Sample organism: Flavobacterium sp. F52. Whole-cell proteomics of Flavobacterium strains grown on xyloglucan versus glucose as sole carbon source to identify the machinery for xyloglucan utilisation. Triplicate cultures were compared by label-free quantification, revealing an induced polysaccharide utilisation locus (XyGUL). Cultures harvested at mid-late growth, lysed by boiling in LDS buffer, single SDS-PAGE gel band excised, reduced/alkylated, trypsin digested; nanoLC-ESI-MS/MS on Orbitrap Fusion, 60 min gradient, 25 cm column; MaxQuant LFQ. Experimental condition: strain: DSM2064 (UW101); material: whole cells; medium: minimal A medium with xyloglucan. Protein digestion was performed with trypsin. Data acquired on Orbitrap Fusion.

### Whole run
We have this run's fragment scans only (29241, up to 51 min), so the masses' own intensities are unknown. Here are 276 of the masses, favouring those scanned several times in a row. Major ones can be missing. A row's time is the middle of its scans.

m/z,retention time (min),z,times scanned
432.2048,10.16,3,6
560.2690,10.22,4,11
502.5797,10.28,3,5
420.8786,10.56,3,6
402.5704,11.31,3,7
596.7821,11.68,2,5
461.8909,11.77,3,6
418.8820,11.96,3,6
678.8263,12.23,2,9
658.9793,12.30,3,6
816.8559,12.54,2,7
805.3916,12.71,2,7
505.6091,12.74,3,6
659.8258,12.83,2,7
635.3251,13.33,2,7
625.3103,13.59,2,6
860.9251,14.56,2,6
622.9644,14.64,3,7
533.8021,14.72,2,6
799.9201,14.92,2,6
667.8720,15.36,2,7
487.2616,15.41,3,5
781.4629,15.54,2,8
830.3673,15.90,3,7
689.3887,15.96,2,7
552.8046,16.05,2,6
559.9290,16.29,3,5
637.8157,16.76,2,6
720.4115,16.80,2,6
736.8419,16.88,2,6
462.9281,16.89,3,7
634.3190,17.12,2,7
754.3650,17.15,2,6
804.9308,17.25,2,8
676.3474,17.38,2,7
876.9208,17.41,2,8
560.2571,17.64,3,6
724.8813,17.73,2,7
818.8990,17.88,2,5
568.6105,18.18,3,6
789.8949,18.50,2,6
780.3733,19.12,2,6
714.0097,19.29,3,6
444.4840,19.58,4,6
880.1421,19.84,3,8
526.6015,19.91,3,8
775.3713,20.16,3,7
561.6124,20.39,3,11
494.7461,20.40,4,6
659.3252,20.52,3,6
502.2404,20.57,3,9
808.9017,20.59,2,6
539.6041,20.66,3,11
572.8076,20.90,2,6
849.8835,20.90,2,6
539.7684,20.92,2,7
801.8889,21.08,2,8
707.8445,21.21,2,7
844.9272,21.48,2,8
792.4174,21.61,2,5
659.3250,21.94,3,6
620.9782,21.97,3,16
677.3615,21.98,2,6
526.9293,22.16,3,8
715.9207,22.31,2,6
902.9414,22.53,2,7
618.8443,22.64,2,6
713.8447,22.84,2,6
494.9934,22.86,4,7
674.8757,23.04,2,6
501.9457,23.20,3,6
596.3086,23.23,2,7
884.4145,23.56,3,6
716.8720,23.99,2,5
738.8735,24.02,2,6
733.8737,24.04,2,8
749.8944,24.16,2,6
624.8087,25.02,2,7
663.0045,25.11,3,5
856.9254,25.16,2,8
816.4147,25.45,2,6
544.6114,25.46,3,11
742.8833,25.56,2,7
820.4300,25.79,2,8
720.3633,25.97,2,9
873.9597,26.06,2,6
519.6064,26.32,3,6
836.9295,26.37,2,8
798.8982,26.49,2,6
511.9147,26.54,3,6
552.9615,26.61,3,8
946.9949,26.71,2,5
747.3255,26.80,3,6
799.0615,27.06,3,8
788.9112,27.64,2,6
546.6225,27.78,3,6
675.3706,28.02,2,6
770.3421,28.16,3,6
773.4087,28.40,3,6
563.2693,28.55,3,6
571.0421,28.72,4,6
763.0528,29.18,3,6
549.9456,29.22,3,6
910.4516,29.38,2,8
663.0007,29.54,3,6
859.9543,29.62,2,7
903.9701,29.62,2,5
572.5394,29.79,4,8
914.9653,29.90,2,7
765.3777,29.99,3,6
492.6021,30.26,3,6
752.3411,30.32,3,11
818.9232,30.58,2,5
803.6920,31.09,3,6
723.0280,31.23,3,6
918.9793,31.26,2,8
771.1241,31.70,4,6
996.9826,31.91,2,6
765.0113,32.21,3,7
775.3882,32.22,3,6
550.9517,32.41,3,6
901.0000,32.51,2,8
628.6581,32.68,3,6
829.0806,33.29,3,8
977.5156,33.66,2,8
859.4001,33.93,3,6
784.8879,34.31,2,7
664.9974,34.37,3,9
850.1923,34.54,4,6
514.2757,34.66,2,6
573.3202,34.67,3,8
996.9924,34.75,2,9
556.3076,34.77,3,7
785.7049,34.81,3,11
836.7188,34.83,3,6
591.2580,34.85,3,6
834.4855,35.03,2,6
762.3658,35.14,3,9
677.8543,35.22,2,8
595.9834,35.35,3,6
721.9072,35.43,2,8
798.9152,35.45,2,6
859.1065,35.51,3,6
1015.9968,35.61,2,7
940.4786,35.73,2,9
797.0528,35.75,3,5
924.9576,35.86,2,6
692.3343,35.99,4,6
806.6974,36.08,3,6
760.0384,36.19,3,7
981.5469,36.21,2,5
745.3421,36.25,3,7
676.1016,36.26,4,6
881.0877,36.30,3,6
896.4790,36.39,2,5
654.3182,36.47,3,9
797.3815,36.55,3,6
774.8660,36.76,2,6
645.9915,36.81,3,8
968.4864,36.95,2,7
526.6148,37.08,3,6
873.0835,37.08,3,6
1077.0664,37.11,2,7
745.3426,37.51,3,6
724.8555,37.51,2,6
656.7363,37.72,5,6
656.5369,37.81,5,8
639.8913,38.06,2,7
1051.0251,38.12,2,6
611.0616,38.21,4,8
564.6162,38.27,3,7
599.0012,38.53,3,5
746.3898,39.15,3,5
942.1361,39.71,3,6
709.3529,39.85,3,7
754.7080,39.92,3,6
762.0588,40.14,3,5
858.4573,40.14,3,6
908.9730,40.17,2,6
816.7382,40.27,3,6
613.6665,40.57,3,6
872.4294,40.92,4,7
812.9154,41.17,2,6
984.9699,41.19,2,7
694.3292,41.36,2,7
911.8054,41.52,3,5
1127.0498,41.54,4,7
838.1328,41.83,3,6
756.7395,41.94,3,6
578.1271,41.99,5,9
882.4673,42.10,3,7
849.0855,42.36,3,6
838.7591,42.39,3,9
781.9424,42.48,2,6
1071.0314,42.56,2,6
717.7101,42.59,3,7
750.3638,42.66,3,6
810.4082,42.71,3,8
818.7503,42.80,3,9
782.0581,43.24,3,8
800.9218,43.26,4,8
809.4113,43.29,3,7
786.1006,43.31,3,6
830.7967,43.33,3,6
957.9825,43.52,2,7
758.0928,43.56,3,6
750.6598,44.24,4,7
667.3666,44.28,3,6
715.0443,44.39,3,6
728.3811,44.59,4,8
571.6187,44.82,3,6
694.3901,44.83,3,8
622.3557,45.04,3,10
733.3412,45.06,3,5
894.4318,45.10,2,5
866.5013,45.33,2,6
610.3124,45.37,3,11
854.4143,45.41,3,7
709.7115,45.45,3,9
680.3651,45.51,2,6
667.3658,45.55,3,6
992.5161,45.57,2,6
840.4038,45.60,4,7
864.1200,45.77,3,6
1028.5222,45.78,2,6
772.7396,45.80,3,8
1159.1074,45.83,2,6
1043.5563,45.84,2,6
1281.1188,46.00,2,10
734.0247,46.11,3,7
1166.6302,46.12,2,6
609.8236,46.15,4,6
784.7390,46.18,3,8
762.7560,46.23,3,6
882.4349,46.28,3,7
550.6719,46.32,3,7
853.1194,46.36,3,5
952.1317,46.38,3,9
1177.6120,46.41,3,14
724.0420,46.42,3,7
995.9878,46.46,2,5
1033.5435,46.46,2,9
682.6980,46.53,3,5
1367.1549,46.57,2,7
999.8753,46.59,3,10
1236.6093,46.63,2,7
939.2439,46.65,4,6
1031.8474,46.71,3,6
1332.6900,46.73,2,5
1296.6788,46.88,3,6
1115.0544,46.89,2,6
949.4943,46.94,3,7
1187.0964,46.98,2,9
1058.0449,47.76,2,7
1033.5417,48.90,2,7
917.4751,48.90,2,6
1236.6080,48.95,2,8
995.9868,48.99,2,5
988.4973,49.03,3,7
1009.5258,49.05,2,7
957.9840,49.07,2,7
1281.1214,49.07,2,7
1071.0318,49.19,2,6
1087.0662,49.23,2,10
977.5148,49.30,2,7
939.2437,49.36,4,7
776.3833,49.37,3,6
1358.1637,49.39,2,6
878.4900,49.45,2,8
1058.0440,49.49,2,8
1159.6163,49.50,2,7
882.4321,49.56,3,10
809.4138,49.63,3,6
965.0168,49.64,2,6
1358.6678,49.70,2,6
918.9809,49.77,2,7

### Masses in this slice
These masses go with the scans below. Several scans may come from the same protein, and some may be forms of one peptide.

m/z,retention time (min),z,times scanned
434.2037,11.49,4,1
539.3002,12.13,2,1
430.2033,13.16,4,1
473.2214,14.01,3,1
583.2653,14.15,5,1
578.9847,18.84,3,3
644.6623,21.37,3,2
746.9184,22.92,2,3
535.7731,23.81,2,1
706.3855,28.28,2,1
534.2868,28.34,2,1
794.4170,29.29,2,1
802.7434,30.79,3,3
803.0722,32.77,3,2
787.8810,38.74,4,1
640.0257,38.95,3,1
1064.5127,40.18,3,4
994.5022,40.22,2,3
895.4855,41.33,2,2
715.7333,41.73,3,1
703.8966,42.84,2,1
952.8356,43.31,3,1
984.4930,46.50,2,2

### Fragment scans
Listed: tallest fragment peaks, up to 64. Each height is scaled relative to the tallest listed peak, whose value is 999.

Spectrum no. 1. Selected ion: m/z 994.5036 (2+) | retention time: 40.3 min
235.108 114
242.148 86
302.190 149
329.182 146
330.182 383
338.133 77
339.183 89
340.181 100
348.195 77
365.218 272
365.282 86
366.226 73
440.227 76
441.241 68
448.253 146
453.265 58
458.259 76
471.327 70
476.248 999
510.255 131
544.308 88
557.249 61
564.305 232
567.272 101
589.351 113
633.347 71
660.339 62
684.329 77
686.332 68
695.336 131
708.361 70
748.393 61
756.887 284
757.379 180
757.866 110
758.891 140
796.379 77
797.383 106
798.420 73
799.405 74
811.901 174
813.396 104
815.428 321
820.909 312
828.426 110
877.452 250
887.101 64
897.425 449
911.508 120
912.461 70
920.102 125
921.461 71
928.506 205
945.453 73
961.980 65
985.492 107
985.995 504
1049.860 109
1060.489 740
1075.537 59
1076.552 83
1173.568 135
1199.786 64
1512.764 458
Explained peaks:
  510.26 y4
  567.27 y5 +G
  695.34 y6 +Q
  796.38 y7 +T
  897.43 y8 +T
  1060.49 y9 +Y
  1173.57 y10 +L
  708.36 y12^2+ +EL
  1512.76 y13 +P
  756.89 y13^2+
  820.91 y14^2+ +Q
  877.45 y15^2+ +I
  235.11 b2 +FS
  348.20 b3 +I
  476.25 b4 +Q
  815.43 b7 +PEL
  928.51 b8 +L
  811.90 y14-H2O^2+
  912.46 y16-NH3^2+
  330.18 b3-H2O
  684.33 b6-H2O
  448.25 a4
  985.49 precursor-H2O^2+
  986.00 precursor-NH3^2+
  242.15 int IQ
  329.18 int SIQ
Sequence: FSIQPELLYTTQGAEYK [99%]

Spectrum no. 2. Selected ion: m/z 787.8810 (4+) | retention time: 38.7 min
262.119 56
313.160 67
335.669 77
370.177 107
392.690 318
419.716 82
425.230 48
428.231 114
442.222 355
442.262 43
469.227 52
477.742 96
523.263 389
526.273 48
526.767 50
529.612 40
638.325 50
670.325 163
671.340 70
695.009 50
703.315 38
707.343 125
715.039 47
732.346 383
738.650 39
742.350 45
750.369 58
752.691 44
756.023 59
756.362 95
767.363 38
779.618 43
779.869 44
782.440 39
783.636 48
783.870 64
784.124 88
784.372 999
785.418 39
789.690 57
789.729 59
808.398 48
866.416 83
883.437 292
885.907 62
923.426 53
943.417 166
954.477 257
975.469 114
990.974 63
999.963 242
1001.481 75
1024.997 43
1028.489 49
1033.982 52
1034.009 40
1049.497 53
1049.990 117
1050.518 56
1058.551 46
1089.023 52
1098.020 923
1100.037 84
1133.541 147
Explained peaks:
  707.34 y5
  808.40 y6 +T
  923.43 y7 +D
  885.91 y14^2+
  943.42 y15^2+ +D
  999.96 y16^2+ +L
  1049.50 y17^2+ +V
  1098.02 y18^2+ +P
  732.35 y18^3+
  1133.54 y19^2+ +A
  756.02 y19^3+
  975.47 y25^3+
  523.26 b5
  670.33 b6 +F
  335.67 b6^2+
  784.37 b7 +N
  392.69 b7^2+
  883.44 b8 +V
  442.22 b8^2+
  954.48 b9 +A
  477.74 b9^2+
  526.27 b10^2+ +P
  1001.48 b26^3+
  1089.02 y18-H2O^2+
  866.42 b8-NH3
  469.23 b9-NH3^2+
  990.97 b18-H2O^2+
  783.64 precursor-NH3^4+
  262.12 int FN
  756.36 y19^3+ 13C
  1049.99 y17^2+ 13C
Sequence: HSLGQFNVAPVLDFDRDSNLDTPYHYK [99%]

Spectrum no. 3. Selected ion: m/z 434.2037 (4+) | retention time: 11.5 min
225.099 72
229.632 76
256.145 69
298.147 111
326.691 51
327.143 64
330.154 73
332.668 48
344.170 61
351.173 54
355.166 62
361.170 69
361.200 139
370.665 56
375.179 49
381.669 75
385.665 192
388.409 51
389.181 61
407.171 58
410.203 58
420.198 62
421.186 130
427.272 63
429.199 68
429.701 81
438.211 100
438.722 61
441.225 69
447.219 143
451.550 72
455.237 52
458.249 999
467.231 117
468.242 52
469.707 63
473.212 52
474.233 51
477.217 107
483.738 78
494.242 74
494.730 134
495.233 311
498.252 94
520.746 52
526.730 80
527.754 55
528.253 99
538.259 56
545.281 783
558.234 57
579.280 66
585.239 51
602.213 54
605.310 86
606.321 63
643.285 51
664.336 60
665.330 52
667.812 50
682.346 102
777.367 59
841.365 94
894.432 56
Explained peaks:
  361.20 y2 +WR
  458.25 y3 +P
  229.63 y3^2+
  545.28 y4 +S
  682.35 y5 +H
  447.22 y7^2+ +PN
  495.23 b5
  385.67 b7^2+ +M(+15.99)Q
  841.37 b8 +A
  421.19 b8^2+
  469.71 b9^2+ +P
  526.73 b10^2+ +N
  344.17 y2-NH3
  441.23 y3-NH3
  528.25 y4-NH3
  664.34 y5-H2O
  332.67 y5-H2O^2+
  438.21 y7-H2O^2+
  474.23 y8-NH3^2+
  538.26 y9-NH3^2+
  477.22 b5-H2O
  777.37 b8-CH4SO
  429.70 precursor-H2O^4+
  225.10 int HS
  420.20 int APNH
Sequence: GDKGHM(+15.99)QAPNHSPWR [99%]

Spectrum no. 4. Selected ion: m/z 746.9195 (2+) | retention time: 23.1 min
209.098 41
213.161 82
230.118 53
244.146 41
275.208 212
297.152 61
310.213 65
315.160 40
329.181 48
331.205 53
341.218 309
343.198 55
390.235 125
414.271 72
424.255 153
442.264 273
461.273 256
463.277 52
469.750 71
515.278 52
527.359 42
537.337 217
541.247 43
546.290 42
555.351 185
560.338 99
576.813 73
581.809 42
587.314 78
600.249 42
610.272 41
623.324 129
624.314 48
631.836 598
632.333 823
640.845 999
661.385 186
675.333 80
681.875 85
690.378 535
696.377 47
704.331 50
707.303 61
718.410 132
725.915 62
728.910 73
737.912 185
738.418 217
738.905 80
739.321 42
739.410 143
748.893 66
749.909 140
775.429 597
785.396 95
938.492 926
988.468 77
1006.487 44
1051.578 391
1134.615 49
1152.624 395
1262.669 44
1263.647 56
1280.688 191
Explained peaks:
  275.21 y2 +KK
  390.24 y3 +D
  461.27 y4 +A
  560.34 y5 +V
  661.39 y6 +T
  775.43 y7 +N
  938.49 y8 +Y
  469.75 y8^2+
  1051.58 y9 +L
  1152.62 y10 +T
  576.81 y10^2+
  1280.69 y11 +Q
  640.85 y11^2+
  690.38 y12^2+ +V
  213.16 b2 +IV
  341.22 b3 +Q
  442.26 b4 +T
  555.35 b5 +L
  718.41 b6 +Y
  1134.62 y10-H2O
  1262.67 y11-H2O
  1263.65 y11-NH3
  631.84 y11-H2O^2+
  632.33 y11-NH3^2+
  681.88 y12-NH3^2+
  424.26 b4-H2O
  537.34 b5-H2O
  414.27 a4
  737.91 precursor-H2O^2+
  329.18 int VQT
  343.20 int QTL
  738.42 precursor-H2O^2+ 13C
Sequence: IVQTLYNTVADKK [99%]

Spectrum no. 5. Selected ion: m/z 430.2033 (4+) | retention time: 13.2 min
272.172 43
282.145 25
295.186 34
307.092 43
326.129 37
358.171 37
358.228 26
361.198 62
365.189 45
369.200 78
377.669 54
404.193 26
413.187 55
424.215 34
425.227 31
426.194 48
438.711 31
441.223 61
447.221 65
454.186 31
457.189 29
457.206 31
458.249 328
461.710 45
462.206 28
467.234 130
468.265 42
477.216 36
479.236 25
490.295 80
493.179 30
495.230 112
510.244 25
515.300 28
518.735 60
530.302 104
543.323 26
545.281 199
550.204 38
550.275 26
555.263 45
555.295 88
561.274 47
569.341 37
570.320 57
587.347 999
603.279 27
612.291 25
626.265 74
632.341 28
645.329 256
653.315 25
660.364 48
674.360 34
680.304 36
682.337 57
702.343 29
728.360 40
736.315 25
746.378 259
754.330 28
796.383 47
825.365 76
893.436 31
Relative to scan 3, the neutral mass is about 16.00 Da lighter. Recurring here: that scan's b5, y2, y3, y4, y5 and y7^2+. Shifted by that mass, divided by the ion's charge: that scan's b7^2+ to 377.67, b8 to 825.37, b8^2+ to 413.19, b9^2+ to 461.71, b10^2+ to 518.74.
Explained peaks:
  361.20 y2 +WR
  458.25 y3 +P
  545.28 y4 +S
  682.34 y5 +H
  796.38 y6 +N
  893.44 y7 +P
  447.22 y7^2+
  612.29 y10^2+ +MQA
  358.17 b4
  495.23 b5 +H
  626.27 b6 +M
  754.33 b7 +Q
  377.67 b7^2+
  825.37 b8 +A
  413.19 b8^2+
  461.71 b9^2+ +P
  518.74 b10^2+ +N
  441.22 y3-NH3
  438.71 y7-NH3^2+
  603.28 y10-H2O^2+
  477.22 b5-H2O
  736.32 b7-H2O
  467.23 a5
  326.13 int GHM
  454.19 int GHMQ
Sequence: GDKGHMQAPNHSPWR [99%]

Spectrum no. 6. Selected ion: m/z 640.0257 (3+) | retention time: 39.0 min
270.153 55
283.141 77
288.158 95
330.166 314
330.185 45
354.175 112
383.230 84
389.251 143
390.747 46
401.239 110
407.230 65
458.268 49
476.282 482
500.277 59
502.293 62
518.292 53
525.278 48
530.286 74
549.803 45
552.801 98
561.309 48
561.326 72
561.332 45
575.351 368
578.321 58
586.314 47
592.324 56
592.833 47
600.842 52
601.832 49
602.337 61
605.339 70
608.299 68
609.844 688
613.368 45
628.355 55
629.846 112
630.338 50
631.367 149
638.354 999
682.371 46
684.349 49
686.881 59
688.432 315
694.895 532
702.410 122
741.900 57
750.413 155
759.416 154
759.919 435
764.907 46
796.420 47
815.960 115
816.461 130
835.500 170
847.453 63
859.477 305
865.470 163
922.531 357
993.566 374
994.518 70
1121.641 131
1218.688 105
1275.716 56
Explained peaks:
  389.25 y3 +NKK
  476.28 y4 +S
  575.35 y5 +V
  688.43 y6 +L
  835.50 y7 +F
  922.53 y8 +S
  993.57 y9 +A
  1121.64 y10 +Q
  561.33 y10^2+
  1218.69 y11 +P
  609.84 y11^2+
  1275.72 y12 +G
  638.35 y12^2+
  694.90 y13^2+ +L
  759.42 y14^2+ +E
  815.96 y15^2+ +L
  859.48 y16^2+ +S
  288.16 b3 +SLS
  401.24 b4 +L
  530.29 b5 +E
  458.27 y4-H2O
  552.80 y10-NH3^2+
  600.84 y11-H2O^2+
  629.85 y12-NH3^2+
  750.41 y14-H2O^2+
  383.23 b4-H2O
  682.37 b7-H2O
  283.14 int GPQ
  330.17 int SLE
  354.18 int GPQA
  816.46 y15^2+ 13C
Sequence: SLSLELGPQASFLVSNKK [99%]

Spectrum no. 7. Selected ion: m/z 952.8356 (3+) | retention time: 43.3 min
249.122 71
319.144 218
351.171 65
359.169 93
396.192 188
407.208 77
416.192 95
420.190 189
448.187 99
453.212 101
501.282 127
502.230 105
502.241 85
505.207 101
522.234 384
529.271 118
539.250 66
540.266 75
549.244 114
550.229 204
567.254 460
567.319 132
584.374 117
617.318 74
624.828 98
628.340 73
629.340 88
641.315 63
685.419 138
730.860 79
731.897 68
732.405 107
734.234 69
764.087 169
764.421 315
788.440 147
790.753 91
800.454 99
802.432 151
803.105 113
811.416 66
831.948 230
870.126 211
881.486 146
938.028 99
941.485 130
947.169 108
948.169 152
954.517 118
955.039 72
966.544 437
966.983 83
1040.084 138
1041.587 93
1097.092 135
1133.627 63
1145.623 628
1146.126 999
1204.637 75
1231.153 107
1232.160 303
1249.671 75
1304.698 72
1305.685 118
Explained peaks:
  584.37 y5
  685.42 y6 +T
  800.45 y7 +D
  1133.63 y10 +PVH
  567.32 y10^2+
  624.83 y11^2+ +D
  731.90 y13^2+ +TI
  788.44 y14^2+ +I
  831.95 y15^2+ +S
  881.49 y16^2+ +V
  938.03 y17^2+ +I
  966.54 y18^2+ +G
  1040.08 y19^2+ +F
  1097.09 y20^2+ +N
  1145.62 y21^2+ +P
  1231.15 y23^2+ +GN
  1304.70 y24^2+ +F
  870.13 y24^3+
  249.12 b2 +TF
  396.19 b3 +F
  453.21 b4 +G
  567.25 b5 +N
  549.24 b5-H2O
  550.23 b5-NH3
  947.17 precursor-NH3^3+
  359.17 int PNF
  416.19 int FGNP
  529.27 int PNFGI
  628.34 int PNFGIV
  732.41 y13^2+ 13C
  1146.13 y21^2+ 13C
Sequence: TFFGNPNFGIVSITIDPVHDTPQVLK [99%]

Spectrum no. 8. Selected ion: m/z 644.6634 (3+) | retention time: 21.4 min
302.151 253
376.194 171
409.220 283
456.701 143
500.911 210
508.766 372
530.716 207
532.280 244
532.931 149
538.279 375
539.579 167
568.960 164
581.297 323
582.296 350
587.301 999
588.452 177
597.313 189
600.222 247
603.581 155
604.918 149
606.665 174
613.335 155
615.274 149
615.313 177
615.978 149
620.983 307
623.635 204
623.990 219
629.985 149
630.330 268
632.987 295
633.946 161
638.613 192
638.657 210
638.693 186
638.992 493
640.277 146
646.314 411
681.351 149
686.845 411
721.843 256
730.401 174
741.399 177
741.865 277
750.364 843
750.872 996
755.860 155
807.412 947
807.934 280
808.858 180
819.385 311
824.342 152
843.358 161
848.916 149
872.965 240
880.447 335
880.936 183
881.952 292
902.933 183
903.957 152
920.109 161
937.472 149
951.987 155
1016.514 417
Explained peaks:
  681.35 y5
  1016.51 y8 +PTH
  508.77 y8^2+
  582.30 y9^2+ +F
  750.36 y13^2+
  538.28 y14^3+ +L
  880.45 y15^2+ +F
  587.30 y15^3+
  620.98 y16^3+ +T
  741.87 y13-NH3^2+
  302.15 b3-H2O
  376.19 b8-H2O^2+
  638.66 precursor-H2O^3+
  638.99 precursor-NH3^3+
  750.87 y13^2+ 13C
Sequence: ATFLGAHAFPTHYKENK [90%]

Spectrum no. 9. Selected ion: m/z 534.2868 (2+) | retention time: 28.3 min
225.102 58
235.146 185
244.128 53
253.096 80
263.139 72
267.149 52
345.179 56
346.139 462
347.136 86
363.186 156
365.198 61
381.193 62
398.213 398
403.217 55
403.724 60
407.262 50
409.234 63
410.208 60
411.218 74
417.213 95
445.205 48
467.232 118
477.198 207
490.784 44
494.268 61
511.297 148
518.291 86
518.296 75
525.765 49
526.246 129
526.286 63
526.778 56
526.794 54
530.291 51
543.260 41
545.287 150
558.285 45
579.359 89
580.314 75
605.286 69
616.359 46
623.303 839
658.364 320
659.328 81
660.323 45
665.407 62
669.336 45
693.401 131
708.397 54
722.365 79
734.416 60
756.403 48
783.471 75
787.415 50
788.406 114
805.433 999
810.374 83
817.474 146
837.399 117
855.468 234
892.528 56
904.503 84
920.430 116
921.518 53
Explained peaks:
  398.21 y3 +HNK
  511.30 y4 +L
  658.36 y5 +F
  805.43 y6 +F
  403.22 y6^2+
  904.50 y7 +V
  263.14 b2 +YV
  410.21 b3 +F
  244.13 y2-NH3
  381.19 y3-NH3
  494.27 y4-NH3
  788.41 y6-NH3
  235.15 a2
  525.77 precursor-NH3^2+
  545.29 int FFLH
Sequence: YVFFLHNK [99%]

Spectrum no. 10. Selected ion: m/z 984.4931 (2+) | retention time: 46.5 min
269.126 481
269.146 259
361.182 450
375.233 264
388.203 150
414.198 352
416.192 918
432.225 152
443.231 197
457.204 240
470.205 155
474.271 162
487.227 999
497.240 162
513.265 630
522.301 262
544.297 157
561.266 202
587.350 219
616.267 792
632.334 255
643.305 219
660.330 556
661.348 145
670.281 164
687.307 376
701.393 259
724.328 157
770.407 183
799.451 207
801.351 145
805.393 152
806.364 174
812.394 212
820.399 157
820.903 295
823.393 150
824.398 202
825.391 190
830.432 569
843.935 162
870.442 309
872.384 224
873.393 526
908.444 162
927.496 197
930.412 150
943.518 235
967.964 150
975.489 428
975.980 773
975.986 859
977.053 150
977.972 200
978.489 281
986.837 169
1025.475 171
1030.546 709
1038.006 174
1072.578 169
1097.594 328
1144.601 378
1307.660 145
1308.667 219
Explained peaks: -
Sequence: no confident match
Seems to contain ions of: LDVNAFYNSIENLIDAR [z=2] - y3 361.18, b5 513.27, y5 587.35, y6 701.39, b7 823.39, y7 830.43, y8 943.52, y9 1030.55, y10 1144.60, y11 1307.66

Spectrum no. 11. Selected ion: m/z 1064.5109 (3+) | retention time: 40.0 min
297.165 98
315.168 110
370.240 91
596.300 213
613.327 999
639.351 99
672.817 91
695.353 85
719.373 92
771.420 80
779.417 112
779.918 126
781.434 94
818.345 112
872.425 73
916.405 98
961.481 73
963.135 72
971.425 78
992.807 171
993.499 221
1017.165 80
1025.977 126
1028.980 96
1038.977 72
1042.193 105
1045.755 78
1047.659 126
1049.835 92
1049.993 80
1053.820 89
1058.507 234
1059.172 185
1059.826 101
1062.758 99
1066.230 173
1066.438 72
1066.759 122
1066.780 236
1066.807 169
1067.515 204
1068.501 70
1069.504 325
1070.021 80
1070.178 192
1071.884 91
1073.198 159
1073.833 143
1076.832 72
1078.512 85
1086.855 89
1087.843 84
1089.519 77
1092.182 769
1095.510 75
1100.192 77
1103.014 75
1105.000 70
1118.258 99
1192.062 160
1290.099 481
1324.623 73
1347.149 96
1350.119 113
Explained peaks: -
Sequence: unknown

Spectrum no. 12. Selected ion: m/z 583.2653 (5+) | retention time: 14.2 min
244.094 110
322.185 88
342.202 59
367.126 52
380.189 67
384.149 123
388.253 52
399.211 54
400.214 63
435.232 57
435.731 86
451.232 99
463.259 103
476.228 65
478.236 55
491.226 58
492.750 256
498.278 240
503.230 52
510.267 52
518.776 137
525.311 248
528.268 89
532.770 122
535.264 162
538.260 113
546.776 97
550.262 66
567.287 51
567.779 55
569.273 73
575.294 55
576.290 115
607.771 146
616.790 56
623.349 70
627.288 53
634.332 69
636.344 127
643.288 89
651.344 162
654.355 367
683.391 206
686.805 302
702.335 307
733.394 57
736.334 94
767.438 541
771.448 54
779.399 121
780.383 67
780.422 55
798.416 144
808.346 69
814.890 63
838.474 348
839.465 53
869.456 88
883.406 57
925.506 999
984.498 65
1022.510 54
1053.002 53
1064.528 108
Explained peaks:
  399.21 y3 +HSR
  498.28 y4 +V
  683.39 y6 +GK
  342.20 y6^2+
  798.42 y7 +D
  869.46 y8 +A
  435.23 y8^2+
  984.50 y9 +D
  492.75 y9^2+
  550.26 y10^2+ +D
  607.77 y11^2+ +D
  686.81 y13^2+ +SA
  736.33 y14^2+ +V
  491.23 y14^3+
  627.29 y18^3+
  1053.00 y20^2+ +PK
  702.34 y20^3+
  643.29 b12^2+
  780.42 y7-H2O
  244.09 int ADG
  535.26 int PKDHG
  634.33 int PKDHGV
Sequence: YNN(+0.98)GSDGVPKDHGVVSADDDADGKVHSR [65%]; alternatively YN(+0.98)NGSDGVPKDHGVVSADDDADGKVHSR [20%]; alternatively something else [15%]

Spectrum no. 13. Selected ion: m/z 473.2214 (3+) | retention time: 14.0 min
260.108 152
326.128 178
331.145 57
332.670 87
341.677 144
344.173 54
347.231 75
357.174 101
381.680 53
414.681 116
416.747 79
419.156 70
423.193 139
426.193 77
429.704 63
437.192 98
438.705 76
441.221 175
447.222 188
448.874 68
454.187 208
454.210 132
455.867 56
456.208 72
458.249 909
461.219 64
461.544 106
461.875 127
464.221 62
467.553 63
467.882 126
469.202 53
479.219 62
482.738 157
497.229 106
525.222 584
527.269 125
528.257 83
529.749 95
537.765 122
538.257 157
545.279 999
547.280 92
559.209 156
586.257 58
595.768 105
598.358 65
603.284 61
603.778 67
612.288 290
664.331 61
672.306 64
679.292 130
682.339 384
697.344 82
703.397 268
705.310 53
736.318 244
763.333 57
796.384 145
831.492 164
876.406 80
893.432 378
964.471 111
Compared with scan 5, the neutral mass is about 300.14 Da lighter. Shared peaks include scan 5's y3, y4, y5, y6, y7, y7^2+ and y10^2+. Shifted by that mass: scan 5's b6 to 326.13 (b3 here), b7 to 454.19 (b4 here), b8 to 525.22 (b5 here).
Explained peaks:
  458.25 y3 +PWR
  545.28 y4 +S
  682.34 y5 +H
  341.68 y5^2+
  796.38 y6 +N
  893.43 y7 +P
  447.22 y7^2+
  964.47 y8 +A
  482.74 y8^2+
  612.29 y10^2+ +MQ
  326.13 b3 +GHM
  454.19 b4 +Q
  525.22 b5 +A
  736.32 b7 +PN
  437.19 b8^2+ +H
  344.17 y2-NH3
  441.22 y3-NH3
  527.27 y4-H2O
  528.26 y4-NH3
  664.33 y5-H2O
  332.67 y5-H2O^2+
  876.41 y7-NH3
  438.71 y7-NH3^2+
  537.77 y9-H2O^2+
  538.26 y9-NH3^2+
  603.28 y10-H2O^2+
  603.78 y10-NH3^2+
  672.31 y11-NH3^2+
  426.19 a4
  497.23 a5
  260.11 int MQ
  331.15 int MQA
Sequence: GHMQAPNHSPWR [99%]

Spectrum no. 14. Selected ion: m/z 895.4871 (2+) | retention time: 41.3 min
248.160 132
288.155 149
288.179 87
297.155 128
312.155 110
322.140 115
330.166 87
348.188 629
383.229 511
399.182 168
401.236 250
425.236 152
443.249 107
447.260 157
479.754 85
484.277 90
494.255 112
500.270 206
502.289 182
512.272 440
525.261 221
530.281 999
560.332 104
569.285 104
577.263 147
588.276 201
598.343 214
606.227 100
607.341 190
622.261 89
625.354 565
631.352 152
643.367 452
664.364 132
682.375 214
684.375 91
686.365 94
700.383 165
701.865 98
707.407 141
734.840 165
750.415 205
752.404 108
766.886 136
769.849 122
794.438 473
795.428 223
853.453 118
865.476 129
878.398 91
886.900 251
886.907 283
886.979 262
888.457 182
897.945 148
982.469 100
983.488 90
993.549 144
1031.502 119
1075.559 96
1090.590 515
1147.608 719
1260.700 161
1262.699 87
Compared with scan 6, this peptide measures about 128.10 Da lighter. Shared peaks include that scan's b3, b4 and b5. Shifted by that mass: scan 6's y4 to 348.19 (y3 here), y5 to 447.26 (y4 here), y6 to 560.33 (y5 here), y7 to 707.41 (y6 here), y8 to 794.44 (y7 here).
Explained peaks:
  348.19 y3 +SNK
  447.26 y4 +V
  560.33 y5 +L
  707.41 y6 +F
  794.44 y7 +S
  865.48 y8 +A
  993.55 y9 +Q
  1090.59 y10 +P
  1147.61 y11 +G
  1260.70 y12 +L
  795.43 y15^2+ +SLE
  288.16 b3 +SLS
  401.24 b4 +L
  530.28 b5 +E
  643.37 b6 +L
  700.38 b7 +G
  686.37 y13-H2O^2+
  383.23 b4-H2O
  512.27 b5-H2O
  625.35 b6-H2O
  682.38 b7-H2O
  502.29 a5
  886.98 precursor-NH3^2+
  297.16 int PQA
  312.16 int SLE-H2O
  330.17 int SLE
  443.25 int LSLE
Sequence: SLSLELGPQASFLVSNK [99%]

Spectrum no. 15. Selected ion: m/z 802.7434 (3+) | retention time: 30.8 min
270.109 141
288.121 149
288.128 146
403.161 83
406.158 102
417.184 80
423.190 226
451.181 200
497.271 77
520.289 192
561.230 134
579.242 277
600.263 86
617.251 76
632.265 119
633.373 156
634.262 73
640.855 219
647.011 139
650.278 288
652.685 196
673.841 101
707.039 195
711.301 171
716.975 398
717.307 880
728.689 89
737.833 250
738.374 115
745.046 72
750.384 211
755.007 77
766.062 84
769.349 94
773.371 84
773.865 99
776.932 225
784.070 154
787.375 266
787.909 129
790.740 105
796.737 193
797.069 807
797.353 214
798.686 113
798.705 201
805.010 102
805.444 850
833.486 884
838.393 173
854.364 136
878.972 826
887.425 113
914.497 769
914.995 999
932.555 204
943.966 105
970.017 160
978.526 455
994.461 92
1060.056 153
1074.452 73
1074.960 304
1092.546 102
Explained peaks:
  520.29 y4
  633.37 y5 +L
  833.49 y7 +TV
  932.56 y8 +V
  640.86 y11^2+ +PNH
  776.93 y14^2+ +GSK
  805.44 y15^2+ +G
  878.97 y16^2+ +F
  914.50 y17^2+ +A
  978.53 y18^2+ +Q
  1060.06 y19^2+ +Y
  707.04 y19^3+
  288.12 b3 +GTE
  451.18 b4 +Y
  579.24 b5 +Q
  650.28 b6 +A
  797.35 b7 +F
  854.36 b8 +G
  737.83 b14^2+
  787.38 b15^2+ +V
  887.43 b17^2+ +TV
  943.97 b18^2+ +L
  970.02 y18-NH3^2+
  270.11 b3-H2O
  561.23 b5-H2O
  632.27 b6-H2O
  423.19 a4
  769.35 a7
  796.74 precursor-H2O^3+
  797.07 precursor-NH3^3+
  915.00 y17^2+ 13C
Sequence: GTEYQAFGGSKPNHVTVLPFTR [99%]

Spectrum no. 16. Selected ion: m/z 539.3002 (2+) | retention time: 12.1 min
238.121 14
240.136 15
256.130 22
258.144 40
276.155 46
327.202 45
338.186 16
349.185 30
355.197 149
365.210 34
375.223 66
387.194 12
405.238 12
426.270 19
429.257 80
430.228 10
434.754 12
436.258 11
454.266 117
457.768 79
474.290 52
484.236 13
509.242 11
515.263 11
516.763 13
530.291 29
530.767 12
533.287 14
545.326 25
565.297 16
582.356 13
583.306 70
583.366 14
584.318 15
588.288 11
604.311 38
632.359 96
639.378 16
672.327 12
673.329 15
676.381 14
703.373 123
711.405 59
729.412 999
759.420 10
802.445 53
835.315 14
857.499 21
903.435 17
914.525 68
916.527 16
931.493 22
Explained peaks:
  276.16 y2 +EK
  375.22 y3 +V
  474.29 y4 +V
  545.33 y5 +A
  632.36 y6 +S
  729.41 y7 +P
  365.21 y7^2+
  857.50 y8 +K
  429.26 y8^2+
  914.53 y9 +G
  457.77 y9^2+
  349.19 b3 +YGK
  604.31 b6 +PSA
  703.37 b7 +V
  802.45 b8 +V
  931.49 b9 +E
  258.14 y2-H2O
  711.41 y7-H2O
  515.26 b5-H2O
  530.29 precursor-H2O^2+
  256.13 int PSA
  355.20 int PSAV
  454.27 int PSAVV
  583.31 int PSAVVE
Sequence: YGKPSAVVEK [99%]

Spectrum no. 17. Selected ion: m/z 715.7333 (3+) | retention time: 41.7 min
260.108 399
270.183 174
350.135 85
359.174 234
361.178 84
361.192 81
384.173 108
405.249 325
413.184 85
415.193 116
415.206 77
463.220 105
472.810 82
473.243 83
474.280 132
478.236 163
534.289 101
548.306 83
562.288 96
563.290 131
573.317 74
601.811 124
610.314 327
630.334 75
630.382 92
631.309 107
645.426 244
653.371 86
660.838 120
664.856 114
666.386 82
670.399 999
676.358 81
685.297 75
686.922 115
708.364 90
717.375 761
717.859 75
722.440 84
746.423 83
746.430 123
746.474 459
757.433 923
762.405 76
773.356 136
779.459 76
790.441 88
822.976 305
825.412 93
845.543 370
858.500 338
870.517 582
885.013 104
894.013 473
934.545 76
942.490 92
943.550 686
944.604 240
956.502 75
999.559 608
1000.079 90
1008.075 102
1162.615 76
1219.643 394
Explained peaks:
  645.43 y6
  746.47 y7 +T
  845.54 y8 +V
  944.60 y9 +V
  472.81 y9^2+
  630.38 y12^2+ +SEV
  686.92 y13^2+ +L
  722.44 y14^2+ +A
  779.46 y15^2+ +N
  822.98 y16^2+ +S
  858.50 y17^2+ +A
  894.01 y18^2+ +A
  943.55 y19^2+ +V
  260.11 b2 +MQ
  359.17 b3 +V
  773.36 b8
  885.01 y18-H2O^2+
  934.55 y19-H2O^2+
  413.18 b4-NH3
  685.30 b7-NH3
Sequence: MQVAASNALSEVVVTSLGIKK [99%]
Likely also present: LVGYELSPVLWR [z=2] - y3 474.28, b5 562.29, y5 670.40, y6 757.43, b7 762.41, y7 870.52, y8 999.56, y9 1162.62, y10 1219.64

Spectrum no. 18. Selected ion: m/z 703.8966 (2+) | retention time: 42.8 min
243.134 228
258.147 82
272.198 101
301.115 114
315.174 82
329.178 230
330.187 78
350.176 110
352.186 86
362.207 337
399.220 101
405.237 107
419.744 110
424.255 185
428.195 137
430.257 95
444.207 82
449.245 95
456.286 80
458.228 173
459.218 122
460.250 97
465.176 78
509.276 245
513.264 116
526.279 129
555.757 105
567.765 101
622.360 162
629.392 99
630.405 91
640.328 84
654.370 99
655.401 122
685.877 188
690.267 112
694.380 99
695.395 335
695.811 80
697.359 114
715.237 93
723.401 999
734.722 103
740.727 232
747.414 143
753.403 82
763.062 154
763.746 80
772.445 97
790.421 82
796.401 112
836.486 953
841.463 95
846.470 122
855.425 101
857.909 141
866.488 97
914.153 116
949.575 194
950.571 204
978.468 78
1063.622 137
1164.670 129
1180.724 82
Explained peaks:
  362.21 y4
  509.28 y5 +F
  622.36 y6 +L
  723.40 y7 +T
  836.49 y8 +I
  949.58 y9 +L
  1063.62 y10 +N
  1164.67 y11 +T
  243.13 b2 +LE
  458.23 b4 +TN
  258.15 y3-NH3
  695.40 precursor-NH3^2+
  449.25 int TLFS
  950.57 y9 13C
Sequence: LETNLITLFSGAK [99%]

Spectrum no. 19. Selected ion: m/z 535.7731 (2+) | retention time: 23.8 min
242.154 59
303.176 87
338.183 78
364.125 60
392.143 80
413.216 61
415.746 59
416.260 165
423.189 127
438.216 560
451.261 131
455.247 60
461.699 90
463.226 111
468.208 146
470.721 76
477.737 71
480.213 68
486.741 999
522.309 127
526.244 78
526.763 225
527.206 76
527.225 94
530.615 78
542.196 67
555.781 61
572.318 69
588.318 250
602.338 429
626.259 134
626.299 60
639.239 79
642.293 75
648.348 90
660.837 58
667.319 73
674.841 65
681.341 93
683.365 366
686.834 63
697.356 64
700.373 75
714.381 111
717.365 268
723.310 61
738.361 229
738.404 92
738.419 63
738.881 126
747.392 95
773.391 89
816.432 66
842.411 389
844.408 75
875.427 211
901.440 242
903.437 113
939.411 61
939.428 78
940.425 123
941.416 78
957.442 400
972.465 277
Explained peaks: -
Sequence: none found

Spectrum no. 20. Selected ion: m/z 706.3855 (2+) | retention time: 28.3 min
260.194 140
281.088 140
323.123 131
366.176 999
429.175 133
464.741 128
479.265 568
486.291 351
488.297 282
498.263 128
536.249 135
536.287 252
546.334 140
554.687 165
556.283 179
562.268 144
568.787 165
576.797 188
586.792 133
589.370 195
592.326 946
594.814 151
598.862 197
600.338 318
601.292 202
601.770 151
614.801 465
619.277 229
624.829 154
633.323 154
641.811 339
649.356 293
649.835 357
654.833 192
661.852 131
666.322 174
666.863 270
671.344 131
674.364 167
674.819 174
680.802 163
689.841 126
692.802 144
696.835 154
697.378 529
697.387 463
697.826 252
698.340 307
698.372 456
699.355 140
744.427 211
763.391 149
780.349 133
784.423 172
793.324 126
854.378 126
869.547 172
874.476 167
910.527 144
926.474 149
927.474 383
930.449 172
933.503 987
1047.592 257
Explained peaks:
  260.19 y2 +LK
  486.29 y4 +PE
  600.34 y5 +N
  763.39 y6 +Y
  933.50 y8 +GI
  592.33 y10^2+ +HL
  649.84 y11^2+ +D
  366.18 b3 +LDH
  479.27 b4 +L
  536.29 b5 +G
  649.36 b6 +I
  926.47 b8 +YN
  576.80 b10^2+ +PE
  633.32 b11^2+ +L
  697.38 precursor-H2O^2+
Sequence: LDHLGIYNPELK [90%]

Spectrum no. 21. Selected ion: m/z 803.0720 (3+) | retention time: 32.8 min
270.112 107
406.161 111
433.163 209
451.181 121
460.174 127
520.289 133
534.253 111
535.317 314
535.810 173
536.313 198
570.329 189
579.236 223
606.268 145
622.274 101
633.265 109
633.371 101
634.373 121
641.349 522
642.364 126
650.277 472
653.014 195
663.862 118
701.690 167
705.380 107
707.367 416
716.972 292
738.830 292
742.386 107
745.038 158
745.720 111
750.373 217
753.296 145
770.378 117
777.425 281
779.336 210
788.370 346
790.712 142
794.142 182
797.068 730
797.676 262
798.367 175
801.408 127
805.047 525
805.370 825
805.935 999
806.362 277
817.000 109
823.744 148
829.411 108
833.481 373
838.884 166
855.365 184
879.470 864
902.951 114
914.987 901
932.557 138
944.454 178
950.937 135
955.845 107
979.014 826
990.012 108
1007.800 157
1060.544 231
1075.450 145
Compared with scan 15, the neutral mass is about 0.99 Da heavier. The peaks in common include that scan's b4, b5, b6, y4, y5, y7 and y8. Moved by the same mass, divided by the ion's charge: that scan's b18^2+ to 944.45, y11^2+ to 641.35, y14^2+ to 777.43, y15^2+ to 805.94, y16^2+ to 879.47.
Explained peaks:
  520.29 y4
  633.37 y5 +L
  833.48 y7 +TV
  932.56 y8 +V
  641.35 y11^2+ +PN(+0.98)H
  777.43 y14^2+ +GSK
  805.94 y15^2+ +G
  879.47 y16^2+ +F
  914.99 y17^2+ +A
  979.01 y18^2+ +Q
  1060.54 y19^2+ +Y
  707.37 y19^3+
  451.18 b4
  579.24 b5 +Q
  650.28 b6 +A
  944.45 b18^2+
  779.34 b7-H2O
  797.07 precursor-H2O^3+
Sequence: GTEYQAFGGSKPN(+0.98)HVTVLPFTR [95%]

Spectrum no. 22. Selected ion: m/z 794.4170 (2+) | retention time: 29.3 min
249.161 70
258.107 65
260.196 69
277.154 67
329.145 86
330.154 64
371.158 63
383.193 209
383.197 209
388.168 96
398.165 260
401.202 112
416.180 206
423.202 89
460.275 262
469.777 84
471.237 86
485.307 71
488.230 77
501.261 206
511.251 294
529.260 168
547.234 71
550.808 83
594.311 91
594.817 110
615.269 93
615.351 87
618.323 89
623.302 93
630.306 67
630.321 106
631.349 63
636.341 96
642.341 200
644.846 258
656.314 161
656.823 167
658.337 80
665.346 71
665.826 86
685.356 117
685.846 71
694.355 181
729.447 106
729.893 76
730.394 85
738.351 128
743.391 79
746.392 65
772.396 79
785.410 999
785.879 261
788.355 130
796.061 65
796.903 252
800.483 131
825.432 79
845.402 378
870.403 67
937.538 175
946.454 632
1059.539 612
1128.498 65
Explained peaks:
  260.20 y2 +LK
  460.28 y4 +AE
  729.45 y7 +GLV
  800.48 y8 +A
  937.54 y9 +H
  550.81 y10^2+ +Y
  644.85 y12^2+ +TS
  729.89 y14^2+ +GI
  401.20 b4
  488.23 b5 +S
  788.36 b7 +YH
  383.19 b4-H2O
  785.41 precursor-H2O^2+
  730.39 y14^2+ 13C
Sequence: EGITSYHAGLVAELK [98%]

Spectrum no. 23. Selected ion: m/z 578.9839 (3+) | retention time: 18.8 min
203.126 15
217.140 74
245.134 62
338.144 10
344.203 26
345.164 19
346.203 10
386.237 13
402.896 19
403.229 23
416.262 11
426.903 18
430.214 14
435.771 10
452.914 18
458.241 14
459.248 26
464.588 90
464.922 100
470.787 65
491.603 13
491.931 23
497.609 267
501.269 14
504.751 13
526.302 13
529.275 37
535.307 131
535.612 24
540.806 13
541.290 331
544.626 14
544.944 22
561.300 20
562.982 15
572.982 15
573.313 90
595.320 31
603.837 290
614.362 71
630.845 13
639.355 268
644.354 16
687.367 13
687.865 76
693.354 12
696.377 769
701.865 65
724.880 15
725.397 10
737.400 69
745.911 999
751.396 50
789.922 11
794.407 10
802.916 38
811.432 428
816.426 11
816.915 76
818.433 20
Explained peaks:
  416.26 y4
  614.36 y6 +PT
  470.79 y9^2+ +AVR
  535.31 y10^2+ +E
  603.84 y11^2+ +H
  639.36 y12^2+ +A
  696.38 y13^2+ +N
  464.59 y13^3+
  745.91 y14^2+ +V
  497.61 y14^3+
  811.43 y15^2+ +M
  541.29 y15^3+
  245.13 b2 +IM
  344.20 b3 +V
  458.24 b4 +N
  529.28 b5 +A
  561.30 b10^2+
  526.30 y10-H2O^2+
  595.32 y11-NH3^2+
  630.85 y12-NH3^2+
  687.37 y13-H2O^2+
  687.87 y13-NH3^2+
  737.40 y14-NH3^2+
  802.92 y15-NH3^2+
  217.14 a2
  572.98 precursor-H2O^3+
  573.31 precursor-NH3^3+
  338.14 int AHE
  464.92 y13^3+ 13C
Sequence: IMVNAHEAVRPTGIAR [99%]

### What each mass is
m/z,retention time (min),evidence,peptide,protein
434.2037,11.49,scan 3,GDKGHM(+15.99)QAPNHSPWR,"Glycosyl-hydrolase 97 C-terminal, oligomerisation (A0ABY0L7G3)"
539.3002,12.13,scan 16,YGKPSAVVEK,-
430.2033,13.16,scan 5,GDKGHMQAPNHSPWR,"Glycosyl-hydrolase 97 C-terminal, oligomerisation (A0ABY0L7G3)"
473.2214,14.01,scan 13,GHMQAPNHSPWR,"Glycosyl-hydrolase 97 C-terminal, oligomerisation (A0ABY0L7G3)"
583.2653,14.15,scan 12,YNN(+0.98)GSDGVPKDHGVVSADDDADGKVHSR (uncertain),-
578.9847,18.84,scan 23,IMVNAHEAVRPTGIAR,"Glycosyl-hydrolase 97 C-terminal, oligomerisation (A0ABY0L7G3)"
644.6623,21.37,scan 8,ATFLGAHAFPTHYKENK,-
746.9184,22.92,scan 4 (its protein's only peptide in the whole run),IVQTLYNTVADKK,tuaD (rests on one peptide)
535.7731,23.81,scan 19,not assigned,-
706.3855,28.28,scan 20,LDHLGIYNPELK,-
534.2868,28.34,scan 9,YVFFLHNK,-
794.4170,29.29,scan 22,EGITSYHAGLVAELK,Outer membrane protein beta-barrel domain-containing protein (A0AAC9D0F6)
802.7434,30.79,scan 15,GTEYQAFGGSKPNHVTVLPFTR,"Glycosyl-hydrolase 97 C-terminal, oligomerisation (A0ABY0L7G3)"
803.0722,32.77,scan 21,GTEYQAFGGSKPN(+0.98)HVTVLPFTR,"Glycosyl-hydrolase 97 C-terminal, oligomerisation (A0ABY0L7G3)"
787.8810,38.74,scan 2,HSLGQFNVAPVLDFDRDSNLDTPYHYK,-
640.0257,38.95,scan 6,SLSLELGPQASFLVSNKK,Outer membrane protein beta-barrel domain-containing protein (A0AAC9D0F6)
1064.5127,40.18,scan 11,not assigned,-
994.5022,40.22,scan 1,FSIQPELLYTTQGAEYK,Outer membrane protein beta-barrel domain-containing protein (A0AAC9D0F6)
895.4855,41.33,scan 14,SLSLELGPQASFLVSNK,Outer membrane protein beta-barrel domain-containing protein (A0AAC9D0F6)
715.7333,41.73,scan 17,MQVAASNALSEVVVTSLGIKK,-
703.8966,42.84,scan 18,LETNLITLFSGAK,-
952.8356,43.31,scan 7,TFFGNPNFGIVSITIDPVHDTPQVLK,-
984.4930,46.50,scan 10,not assigned,-

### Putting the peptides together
- Scans 1, 6, 14 and 22: 4 peptides of Outer membrane protein beta-barrel domain-containing protein (BB050_02377, A0AAC9D0F6, Flavobacterium anhuiense). These scans cover residues 50-64, 69-85 and 111-128 of its 186 residues.
- Scans 3, 5, 13, 15, 21 and 23: 4 peptides of Glycosyl-hydrolase 97 C-terminal, oligomerisation (SAMN02927916_0531, A0ABY0L7G3, Flavobacterium anhuiense). These scans cover residues 253-267, 479-494 and 507-528 of its 704 residues.